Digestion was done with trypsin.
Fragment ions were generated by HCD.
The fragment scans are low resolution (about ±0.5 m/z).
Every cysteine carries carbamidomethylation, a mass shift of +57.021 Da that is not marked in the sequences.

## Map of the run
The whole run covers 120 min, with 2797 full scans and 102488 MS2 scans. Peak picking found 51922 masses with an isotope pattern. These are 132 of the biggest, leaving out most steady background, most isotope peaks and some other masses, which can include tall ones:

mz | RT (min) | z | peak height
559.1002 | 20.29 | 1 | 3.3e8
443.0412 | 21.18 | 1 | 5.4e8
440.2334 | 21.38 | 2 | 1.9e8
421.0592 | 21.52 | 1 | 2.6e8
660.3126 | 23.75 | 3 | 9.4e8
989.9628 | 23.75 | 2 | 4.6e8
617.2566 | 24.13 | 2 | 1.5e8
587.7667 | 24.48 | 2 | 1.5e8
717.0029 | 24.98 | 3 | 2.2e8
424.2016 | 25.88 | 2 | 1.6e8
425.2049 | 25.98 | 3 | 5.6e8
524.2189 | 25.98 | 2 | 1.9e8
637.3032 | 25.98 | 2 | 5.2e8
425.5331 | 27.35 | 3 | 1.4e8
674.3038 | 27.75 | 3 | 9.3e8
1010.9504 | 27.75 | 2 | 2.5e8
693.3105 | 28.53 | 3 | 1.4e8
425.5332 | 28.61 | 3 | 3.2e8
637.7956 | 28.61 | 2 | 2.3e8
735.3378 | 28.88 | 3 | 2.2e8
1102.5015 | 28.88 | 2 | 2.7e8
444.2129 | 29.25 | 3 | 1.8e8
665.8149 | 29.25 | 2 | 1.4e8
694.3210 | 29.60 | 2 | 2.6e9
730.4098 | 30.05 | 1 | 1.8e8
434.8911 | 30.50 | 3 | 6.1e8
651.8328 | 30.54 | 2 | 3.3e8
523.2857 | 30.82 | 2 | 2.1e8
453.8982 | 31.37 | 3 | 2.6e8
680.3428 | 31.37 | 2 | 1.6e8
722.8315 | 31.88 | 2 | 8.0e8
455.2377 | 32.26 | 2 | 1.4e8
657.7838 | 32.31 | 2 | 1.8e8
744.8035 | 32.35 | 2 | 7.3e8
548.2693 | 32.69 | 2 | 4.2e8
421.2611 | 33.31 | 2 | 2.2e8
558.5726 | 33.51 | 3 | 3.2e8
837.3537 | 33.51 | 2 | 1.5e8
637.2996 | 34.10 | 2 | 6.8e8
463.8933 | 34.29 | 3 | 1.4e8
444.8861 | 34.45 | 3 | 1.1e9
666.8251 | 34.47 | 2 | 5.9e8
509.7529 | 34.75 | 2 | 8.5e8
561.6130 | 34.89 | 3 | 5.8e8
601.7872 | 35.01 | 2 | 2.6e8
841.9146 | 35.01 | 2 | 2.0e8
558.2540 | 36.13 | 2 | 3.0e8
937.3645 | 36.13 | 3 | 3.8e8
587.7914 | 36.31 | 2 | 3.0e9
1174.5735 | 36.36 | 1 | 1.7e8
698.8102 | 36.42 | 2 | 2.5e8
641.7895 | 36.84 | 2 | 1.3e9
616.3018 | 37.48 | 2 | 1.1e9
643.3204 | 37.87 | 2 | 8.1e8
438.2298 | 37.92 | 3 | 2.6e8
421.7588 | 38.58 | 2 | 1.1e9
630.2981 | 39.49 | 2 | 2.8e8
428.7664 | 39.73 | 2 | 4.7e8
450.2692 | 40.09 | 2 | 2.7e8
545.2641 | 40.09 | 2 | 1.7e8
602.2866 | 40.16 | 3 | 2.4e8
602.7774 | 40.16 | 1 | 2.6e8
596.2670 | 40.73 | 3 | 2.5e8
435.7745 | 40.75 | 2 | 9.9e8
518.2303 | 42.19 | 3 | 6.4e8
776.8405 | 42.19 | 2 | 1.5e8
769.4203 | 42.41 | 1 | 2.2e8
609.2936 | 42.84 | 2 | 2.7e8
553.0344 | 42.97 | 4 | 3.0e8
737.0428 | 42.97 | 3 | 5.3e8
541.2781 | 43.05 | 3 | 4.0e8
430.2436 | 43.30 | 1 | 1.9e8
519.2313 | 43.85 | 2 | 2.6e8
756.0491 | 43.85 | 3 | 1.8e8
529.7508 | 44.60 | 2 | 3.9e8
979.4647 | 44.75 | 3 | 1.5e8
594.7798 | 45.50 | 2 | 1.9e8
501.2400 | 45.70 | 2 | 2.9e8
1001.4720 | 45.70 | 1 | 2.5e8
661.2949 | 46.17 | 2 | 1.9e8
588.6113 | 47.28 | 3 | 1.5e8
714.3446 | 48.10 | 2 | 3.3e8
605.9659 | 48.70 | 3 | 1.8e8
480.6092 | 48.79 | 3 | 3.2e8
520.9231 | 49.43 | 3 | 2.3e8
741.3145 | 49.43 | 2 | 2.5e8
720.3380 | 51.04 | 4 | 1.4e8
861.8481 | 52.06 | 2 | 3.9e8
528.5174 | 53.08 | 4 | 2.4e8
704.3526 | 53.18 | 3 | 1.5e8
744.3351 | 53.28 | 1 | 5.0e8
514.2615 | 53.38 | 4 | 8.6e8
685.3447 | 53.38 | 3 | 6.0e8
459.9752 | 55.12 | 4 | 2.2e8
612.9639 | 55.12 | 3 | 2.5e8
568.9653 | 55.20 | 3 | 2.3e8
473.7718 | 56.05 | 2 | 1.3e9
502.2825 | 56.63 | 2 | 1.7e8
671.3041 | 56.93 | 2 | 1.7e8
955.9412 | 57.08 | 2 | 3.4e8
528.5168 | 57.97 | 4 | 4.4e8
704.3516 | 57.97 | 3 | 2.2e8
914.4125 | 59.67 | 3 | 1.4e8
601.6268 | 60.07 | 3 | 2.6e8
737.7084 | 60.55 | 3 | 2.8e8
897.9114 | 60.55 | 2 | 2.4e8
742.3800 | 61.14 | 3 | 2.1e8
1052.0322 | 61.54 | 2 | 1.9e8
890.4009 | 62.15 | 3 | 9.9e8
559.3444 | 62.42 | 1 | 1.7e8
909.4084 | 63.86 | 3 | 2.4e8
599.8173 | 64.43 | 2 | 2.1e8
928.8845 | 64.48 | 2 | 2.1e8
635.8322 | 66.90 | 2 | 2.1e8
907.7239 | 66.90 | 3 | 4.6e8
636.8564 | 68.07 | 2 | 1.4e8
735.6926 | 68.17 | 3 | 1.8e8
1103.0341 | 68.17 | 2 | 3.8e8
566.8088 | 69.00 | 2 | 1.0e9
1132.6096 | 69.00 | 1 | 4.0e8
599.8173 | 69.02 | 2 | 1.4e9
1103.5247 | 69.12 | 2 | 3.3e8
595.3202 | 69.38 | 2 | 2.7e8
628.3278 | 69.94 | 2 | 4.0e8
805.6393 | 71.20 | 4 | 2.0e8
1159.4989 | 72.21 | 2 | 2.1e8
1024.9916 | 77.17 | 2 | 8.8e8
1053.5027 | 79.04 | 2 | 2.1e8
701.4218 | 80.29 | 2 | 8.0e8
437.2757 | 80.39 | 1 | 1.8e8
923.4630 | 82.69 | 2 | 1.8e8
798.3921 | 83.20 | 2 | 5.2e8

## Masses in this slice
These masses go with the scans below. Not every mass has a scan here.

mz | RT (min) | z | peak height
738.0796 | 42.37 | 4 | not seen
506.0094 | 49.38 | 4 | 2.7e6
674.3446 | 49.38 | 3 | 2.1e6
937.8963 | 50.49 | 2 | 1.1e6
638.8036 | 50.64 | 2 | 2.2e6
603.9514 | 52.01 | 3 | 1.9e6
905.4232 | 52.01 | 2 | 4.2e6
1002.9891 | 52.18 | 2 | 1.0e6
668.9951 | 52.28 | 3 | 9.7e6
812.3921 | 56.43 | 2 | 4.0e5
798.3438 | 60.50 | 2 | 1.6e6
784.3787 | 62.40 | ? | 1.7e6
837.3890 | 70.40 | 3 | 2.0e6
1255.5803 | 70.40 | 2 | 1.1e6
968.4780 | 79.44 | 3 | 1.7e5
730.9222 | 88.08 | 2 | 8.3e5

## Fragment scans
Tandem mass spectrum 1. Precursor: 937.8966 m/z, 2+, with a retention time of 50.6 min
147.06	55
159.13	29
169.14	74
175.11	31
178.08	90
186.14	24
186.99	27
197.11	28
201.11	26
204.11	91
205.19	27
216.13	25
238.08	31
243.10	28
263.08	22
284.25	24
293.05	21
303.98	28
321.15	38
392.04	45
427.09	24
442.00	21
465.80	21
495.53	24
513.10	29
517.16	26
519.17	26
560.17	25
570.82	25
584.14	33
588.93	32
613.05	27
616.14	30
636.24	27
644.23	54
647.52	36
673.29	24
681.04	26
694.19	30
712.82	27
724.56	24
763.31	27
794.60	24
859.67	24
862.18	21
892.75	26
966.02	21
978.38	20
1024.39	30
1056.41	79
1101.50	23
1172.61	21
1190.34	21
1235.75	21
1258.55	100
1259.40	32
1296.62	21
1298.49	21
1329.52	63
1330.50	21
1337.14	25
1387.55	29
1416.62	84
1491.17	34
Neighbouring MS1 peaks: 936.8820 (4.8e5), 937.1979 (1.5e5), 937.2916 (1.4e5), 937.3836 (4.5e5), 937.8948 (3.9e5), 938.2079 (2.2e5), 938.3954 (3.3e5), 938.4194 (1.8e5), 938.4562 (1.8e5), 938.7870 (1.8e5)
Matches:
* FDPVSASDTGDFTCEAR, 90%
Matched peaks:
175.11	y1 +R
636.24	y5
1056.41	y9
1258.55	y11 +SD
1329.52	y12 +A
1416.62	y13 +S
263.08	b2 +FD
517.16	y4-H2O
1259.40	y11 13C
1330.50	y12 13C

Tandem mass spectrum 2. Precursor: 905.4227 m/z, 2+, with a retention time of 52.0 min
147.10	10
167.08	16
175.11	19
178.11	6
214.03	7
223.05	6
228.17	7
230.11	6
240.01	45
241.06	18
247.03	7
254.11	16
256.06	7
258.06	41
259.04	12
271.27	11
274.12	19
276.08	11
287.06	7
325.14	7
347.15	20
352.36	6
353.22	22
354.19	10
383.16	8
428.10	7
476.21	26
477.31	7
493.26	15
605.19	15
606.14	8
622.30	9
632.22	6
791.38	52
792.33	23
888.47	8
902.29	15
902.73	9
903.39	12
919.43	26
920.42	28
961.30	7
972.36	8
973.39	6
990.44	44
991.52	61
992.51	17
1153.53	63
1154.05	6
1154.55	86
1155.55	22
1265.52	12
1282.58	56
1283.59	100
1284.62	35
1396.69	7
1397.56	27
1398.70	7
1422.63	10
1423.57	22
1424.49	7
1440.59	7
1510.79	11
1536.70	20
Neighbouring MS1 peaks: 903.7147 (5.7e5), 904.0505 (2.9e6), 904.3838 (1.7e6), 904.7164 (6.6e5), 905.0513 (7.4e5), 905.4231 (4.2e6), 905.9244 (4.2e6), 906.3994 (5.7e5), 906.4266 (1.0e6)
Matches:
* EQLR[Deamidated]EYAQWEEATR, 99%
Matched peaks:
175.11	y1 +R
276.08	y2 +T
347.15	y3 +A
476.21	y4 +E
605.19	y5 +E
791.38	y6 +W
919.43	y7 +Q
990.44	y8 +A
1153.53	y9 +Y
1282.58	y10 +E
258.06	b2 +EQ
972.36	y8-H2O
1265.52	y10-NH3
1422.63	y11-NH3
240.01	b2-H2O
353.22	b3-H2O
230.11	a2
991.52	a8
477.31	y4 13C
606.14	y5 13C
792.33	y6 13C

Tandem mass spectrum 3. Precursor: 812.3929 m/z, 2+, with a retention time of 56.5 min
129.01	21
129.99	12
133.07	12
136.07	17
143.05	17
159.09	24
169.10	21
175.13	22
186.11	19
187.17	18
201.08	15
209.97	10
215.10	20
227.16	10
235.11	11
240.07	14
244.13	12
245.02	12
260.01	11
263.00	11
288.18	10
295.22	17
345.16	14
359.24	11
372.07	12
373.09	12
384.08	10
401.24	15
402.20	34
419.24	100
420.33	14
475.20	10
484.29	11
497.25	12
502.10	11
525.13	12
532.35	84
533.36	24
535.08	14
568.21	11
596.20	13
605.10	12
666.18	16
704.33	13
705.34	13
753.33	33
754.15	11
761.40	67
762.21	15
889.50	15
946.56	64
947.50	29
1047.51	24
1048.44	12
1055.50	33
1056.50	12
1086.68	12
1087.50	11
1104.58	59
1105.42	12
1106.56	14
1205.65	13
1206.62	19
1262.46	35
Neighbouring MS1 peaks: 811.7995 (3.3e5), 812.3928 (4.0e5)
Matches:
* VDFGTGTGQGGDIPFR, 99%
Matched peaks:
175.13	y1 +R
532.35	y4 +IPF
704.33	y6 +GD
761.40	y7 +G
889.50	y8 +Q
946.56	y9 +G
1047.51	y10 +T
1104.58	y11 +G
1205.65	y12 +T
1262.46	y13 +G
215.10	b2 +VD
401.24	b4-H2O or y3-H2O
419.24	y3 or b4
533.36	y4 13C
762.21	y7 13C
947.50	y9 13C
1048.44	y10 13C
1105.42	y11 13C

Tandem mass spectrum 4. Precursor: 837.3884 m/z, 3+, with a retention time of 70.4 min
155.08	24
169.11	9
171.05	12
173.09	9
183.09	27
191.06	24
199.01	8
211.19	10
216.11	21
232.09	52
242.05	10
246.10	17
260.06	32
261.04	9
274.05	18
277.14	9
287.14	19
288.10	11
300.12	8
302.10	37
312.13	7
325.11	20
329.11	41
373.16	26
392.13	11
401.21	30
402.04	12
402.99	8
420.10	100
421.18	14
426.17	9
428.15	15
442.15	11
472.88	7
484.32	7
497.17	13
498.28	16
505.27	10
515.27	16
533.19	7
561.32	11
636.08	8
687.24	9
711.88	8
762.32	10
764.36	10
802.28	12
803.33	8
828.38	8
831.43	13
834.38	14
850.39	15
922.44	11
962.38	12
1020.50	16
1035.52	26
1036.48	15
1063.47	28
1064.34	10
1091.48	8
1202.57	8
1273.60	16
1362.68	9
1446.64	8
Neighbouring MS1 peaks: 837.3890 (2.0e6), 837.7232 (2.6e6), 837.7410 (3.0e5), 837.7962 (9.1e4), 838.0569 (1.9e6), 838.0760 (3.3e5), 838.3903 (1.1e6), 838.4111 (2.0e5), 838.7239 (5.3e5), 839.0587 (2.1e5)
Matches:
* CVCLPGFVPSDKPNYCTPLNTA, 90%
Matched peaks:
191.06	y2 +TA
515.27	y5 +PLN
260.06	b2 +CV
420.10	b3 +C
533.19	b4 +L
687.24	b6 +PG
834.38	b7 +F
173.09	y2-H2O
287.14	y3-H2O
401.21	y4-NH3
497.17	y5-H2O
498.28	y5-NH3
922.44	y8-NH3
1035.52	y9-H2O
242.05	b2-H2O
232.09	a2
392.13	a3
831.43	prec-H2O^3
421.18	b3 13C
1036.48	y9-H2O 13C

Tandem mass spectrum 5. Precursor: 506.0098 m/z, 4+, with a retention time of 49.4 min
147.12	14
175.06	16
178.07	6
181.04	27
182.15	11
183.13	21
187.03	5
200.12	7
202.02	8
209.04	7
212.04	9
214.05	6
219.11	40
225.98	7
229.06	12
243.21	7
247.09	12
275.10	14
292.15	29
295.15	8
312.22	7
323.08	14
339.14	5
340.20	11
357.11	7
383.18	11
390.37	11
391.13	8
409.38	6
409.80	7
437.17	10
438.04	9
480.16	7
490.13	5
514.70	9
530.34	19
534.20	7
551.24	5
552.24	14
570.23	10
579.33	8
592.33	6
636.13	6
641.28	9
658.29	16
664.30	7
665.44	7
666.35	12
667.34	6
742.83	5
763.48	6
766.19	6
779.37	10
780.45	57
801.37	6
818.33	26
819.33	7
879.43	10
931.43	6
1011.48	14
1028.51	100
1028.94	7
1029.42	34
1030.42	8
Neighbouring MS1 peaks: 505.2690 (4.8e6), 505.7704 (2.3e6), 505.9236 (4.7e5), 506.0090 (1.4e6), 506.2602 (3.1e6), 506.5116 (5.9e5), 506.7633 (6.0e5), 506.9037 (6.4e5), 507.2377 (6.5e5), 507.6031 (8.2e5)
Matches:
* YQVFVNNKPICQFAHR, 99%
Matched peaks:
175.06	y1 +R
312.22	y2 +H
383.18	y3 +A
530.34	y4 +F
658.29	y5 +Q
818.33	y6 +C
409.80	y6^2
931.43	y7 +I
1028.51	y8 +P
514.70	y8^2
292.15	b2 +YQ
295.15	y2-NH3
641.28	y5-NH3
801.37	y6-NH3
1011.48	y8-NH3
275.10	b2-NH3
819.33	y6 13C

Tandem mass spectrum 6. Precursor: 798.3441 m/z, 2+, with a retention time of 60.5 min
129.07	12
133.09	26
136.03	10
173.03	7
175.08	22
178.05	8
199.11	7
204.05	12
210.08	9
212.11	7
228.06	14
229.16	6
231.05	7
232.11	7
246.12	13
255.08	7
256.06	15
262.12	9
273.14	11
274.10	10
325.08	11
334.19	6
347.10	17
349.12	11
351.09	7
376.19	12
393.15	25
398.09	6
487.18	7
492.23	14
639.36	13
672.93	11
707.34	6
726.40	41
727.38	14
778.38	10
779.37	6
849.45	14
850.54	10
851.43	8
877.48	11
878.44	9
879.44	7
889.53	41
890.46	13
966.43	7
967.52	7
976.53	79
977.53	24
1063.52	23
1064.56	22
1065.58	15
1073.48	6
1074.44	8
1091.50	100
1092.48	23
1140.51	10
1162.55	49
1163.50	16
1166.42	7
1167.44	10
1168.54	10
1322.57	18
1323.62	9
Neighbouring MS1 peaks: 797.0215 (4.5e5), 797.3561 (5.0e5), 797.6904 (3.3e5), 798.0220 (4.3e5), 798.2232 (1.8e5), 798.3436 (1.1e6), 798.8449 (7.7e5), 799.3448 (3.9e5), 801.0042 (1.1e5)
Matches:
* DGTCADSYSFVFAR, 99%
Matched peaks:
175.08	y1 +R
393.15	y3 +FA
492.23	y4 +V
639.36	y5 +F
726.40	y6 +S
889.53	y7 +Y
976.53	y8 +S
1091.50	y9 +D
1162.55	y10 +A
1322.57	y11 +C
173.03	b2 +DG
274.10	b3 +T
707.34	b7
228.06	y2-H2O
376.19	y3-NH3
1073.48	y9-H2O
1074.44	y9-NH3
256.06	b3-H2O
487.18	b5-H2O
246.12	y2 or a3
136.03	imm. Y
727.38	y6 13C
890.46	y7 13C
977.53	y8 13C
1092.48	y9 13C
1163.50	y10 13C
1323.62	y11 13C

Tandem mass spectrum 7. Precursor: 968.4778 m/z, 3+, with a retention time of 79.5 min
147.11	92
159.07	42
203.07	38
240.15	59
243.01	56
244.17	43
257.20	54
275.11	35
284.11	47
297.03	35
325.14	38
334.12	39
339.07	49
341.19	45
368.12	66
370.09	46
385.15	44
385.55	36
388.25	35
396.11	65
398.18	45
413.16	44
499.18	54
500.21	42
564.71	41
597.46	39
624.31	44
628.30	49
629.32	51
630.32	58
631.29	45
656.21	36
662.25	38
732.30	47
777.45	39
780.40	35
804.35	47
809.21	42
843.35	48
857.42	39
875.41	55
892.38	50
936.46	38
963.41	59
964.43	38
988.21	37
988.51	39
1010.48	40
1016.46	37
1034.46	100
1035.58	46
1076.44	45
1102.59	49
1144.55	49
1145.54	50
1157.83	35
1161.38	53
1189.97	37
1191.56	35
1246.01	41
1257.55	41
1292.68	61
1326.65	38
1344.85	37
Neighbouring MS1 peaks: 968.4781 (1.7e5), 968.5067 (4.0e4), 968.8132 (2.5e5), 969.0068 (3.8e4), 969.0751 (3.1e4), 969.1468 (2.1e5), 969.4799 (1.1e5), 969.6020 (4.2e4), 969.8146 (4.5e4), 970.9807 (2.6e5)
Matches:
* AGQGVLTEEEEKELENLAAM[Oxidation]DLELQK, 90%
Matched peaks:
147.11	y1 +K
275.11	y2 +Q
388.25	y3 +L
630.32	y5 +LE
892.38	y7 +M[Oxidation]D
963.41	y8 +A
1034.46	y9 +A
1010.48	y17^2
1189.97	y20^2 +TEE
1246.01	y21^2 +L
413.16	b5
257.20	b3 or y2-H2O
964.43	y8 13C
1035.58	y9 13C

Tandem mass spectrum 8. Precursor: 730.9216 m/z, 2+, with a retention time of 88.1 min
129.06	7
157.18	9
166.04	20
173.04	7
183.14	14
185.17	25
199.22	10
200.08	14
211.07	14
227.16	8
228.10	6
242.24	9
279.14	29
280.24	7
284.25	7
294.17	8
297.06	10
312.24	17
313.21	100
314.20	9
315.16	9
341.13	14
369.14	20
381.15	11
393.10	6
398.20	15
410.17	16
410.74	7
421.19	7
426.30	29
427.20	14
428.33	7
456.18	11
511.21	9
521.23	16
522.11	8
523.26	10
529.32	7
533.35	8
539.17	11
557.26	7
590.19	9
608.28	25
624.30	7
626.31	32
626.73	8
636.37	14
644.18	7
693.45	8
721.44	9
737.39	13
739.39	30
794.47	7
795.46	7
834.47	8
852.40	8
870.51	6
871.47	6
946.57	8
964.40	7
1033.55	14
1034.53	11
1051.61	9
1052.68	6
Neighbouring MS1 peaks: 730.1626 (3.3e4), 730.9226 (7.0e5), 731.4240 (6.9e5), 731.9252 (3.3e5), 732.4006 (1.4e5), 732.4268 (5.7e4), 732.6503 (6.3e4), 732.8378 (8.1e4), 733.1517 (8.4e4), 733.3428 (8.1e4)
Matches:
* IAQLPLTGSTSIIF, 99%
Matched peaks:
166.04	y1 +F
279.14	y2 +I
185.17	b2 +IA
313.21	b3 +Q
426.30	b4 +L
523.26	b5 +P
636.37	b6 +L
737.39	b7 +T
794.47	b8 +G
1051.61	b11-H2O
157.18	a2
398.20	a4

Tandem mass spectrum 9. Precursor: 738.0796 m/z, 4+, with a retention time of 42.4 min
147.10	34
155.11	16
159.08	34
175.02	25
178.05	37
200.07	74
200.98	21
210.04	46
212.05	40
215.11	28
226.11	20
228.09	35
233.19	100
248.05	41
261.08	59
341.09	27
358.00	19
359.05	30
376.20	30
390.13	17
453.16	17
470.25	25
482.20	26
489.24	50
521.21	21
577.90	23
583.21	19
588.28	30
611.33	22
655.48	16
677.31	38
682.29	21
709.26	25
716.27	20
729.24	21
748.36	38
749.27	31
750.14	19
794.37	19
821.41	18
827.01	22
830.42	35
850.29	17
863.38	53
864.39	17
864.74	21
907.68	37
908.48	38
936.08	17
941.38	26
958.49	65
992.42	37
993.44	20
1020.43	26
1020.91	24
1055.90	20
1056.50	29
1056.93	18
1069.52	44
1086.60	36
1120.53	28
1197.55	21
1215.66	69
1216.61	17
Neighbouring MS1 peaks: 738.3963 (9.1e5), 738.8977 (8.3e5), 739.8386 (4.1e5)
Matches:
* NLLECAHAGLGSHNCGHQEDAGVVCSR with an M+1 precursor, 98%
Matched peaks:
175.02	y1 +R
521.21	y4 +VCS
261.08	y4^2
677.31	y6 +GV
748.36	y7 +A
863.38	y8 +D
992.42	y9 +E
1120.53	y10 +Q
1020.43	y19^2
1055.90	y20^2 +A
827.01	y23^3 +CAH
907.68	y25^3 +LE
228.09	b2 +NL
341.09	b3 +L
470.25	b4 +E
453.16	b4-NH3
200.07	a2
864.39	y8 13C
993.44	y9 13C

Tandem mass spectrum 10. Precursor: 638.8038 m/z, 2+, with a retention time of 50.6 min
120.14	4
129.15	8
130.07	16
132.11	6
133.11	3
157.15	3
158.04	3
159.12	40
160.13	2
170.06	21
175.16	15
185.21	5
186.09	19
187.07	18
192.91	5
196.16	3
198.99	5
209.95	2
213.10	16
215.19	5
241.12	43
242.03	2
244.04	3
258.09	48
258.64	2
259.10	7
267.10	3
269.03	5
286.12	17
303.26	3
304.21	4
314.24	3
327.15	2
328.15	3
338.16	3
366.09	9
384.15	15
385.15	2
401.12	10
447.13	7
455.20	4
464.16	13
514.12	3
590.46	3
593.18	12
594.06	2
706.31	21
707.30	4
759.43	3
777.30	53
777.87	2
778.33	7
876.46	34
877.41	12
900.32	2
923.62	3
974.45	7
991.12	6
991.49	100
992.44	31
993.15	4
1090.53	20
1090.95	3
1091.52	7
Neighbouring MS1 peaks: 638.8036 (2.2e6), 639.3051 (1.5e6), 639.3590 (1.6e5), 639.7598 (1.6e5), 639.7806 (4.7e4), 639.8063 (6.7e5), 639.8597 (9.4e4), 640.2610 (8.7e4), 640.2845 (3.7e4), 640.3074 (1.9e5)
Matches:
* WVDVALECER, 99%
Matched peaks:
175.16	y1 +R
304.21	y2 +E
464.16	y3 +C
593.18	y4 +E
706.31	y5 +L
777.30	y6 +A
876.46	y7 +V
991.49	y8 +D
1090.53	y9 +V
286.12	b2 +WV
401.12	b3 +D
157.15	y1-H2O
158.04	y1-NH3
447.13	y3-NH3
974.45	y8-NH3
384.15	b3-NH3
258.09	a2
385.15	b3-NH3 13C
594.06	y4 13C
707.30	y5 13C
877.41	y7 13C
992.44	y8 13C

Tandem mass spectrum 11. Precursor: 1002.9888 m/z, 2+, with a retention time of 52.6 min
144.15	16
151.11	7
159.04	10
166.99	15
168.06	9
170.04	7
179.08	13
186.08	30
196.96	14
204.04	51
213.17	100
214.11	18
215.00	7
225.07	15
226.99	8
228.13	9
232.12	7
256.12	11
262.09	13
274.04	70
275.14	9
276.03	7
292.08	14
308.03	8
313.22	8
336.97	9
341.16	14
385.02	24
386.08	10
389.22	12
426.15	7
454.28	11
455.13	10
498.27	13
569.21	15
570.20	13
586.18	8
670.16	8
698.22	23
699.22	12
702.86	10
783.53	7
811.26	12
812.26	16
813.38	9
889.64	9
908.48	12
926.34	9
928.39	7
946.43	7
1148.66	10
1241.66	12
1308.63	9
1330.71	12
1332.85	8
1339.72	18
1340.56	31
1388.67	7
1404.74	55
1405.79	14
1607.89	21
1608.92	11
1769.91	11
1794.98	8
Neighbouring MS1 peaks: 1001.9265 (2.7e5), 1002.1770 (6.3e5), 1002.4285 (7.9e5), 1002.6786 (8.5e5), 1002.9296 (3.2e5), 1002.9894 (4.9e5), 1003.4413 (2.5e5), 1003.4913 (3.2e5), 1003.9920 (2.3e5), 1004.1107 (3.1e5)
Matches:
* SHCIAEIDKDAVPENLPP, 99%
Matched peaks:
213.17	y2 +PP
225.07	b2 +SH
385.02	b3 +C
498.27	b4 +I
698.22	b6 +AE
811.26	b7 +I
926.34	b8 +D
1339.72	b12
308.03	y3-H2O
908.48	b8-H2O
196.96	a2
569.21	b5 or y5
699.22	b6 13C

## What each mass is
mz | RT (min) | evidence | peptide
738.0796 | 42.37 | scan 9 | NLLECAHAGLGSHNCGHQEDAGVVCSR with an M+1 precursor
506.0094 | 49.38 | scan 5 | YQVFVNNKPICQFAHR
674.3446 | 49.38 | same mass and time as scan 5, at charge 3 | YQVFVNNKPICQFAHR
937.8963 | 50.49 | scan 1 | FDPVSASDTGDFTCEAR
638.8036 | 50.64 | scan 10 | WVDVALECER
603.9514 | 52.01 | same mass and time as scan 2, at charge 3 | EQLR[Deamidated]EYAQWEEATR
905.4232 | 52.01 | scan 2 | EQLR[Deamidated]EYAQWEEATR
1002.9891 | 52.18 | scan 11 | SHCIAEIDKDAVPENLPP
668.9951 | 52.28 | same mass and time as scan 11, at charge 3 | SHCIAEIDKDAVPENLPP
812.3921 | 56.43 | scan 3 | VDFGTGTGQGGDIPFR
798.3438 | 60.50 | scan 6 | DGTCADSYSFVFAR
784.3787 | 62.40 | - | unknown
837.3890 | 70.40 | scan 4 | CVCLPGFVPSDKPNYCTPLNTA
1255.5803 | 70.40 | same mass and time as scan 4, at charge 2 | CVCLPGFVPSDKPNYCTPLNTA
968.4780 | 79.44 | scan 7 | AGQGVLTEEEEKELENLAAM[Oxidation]DLELQK
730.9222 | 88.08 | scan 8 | IAQLPLTGSTSIIF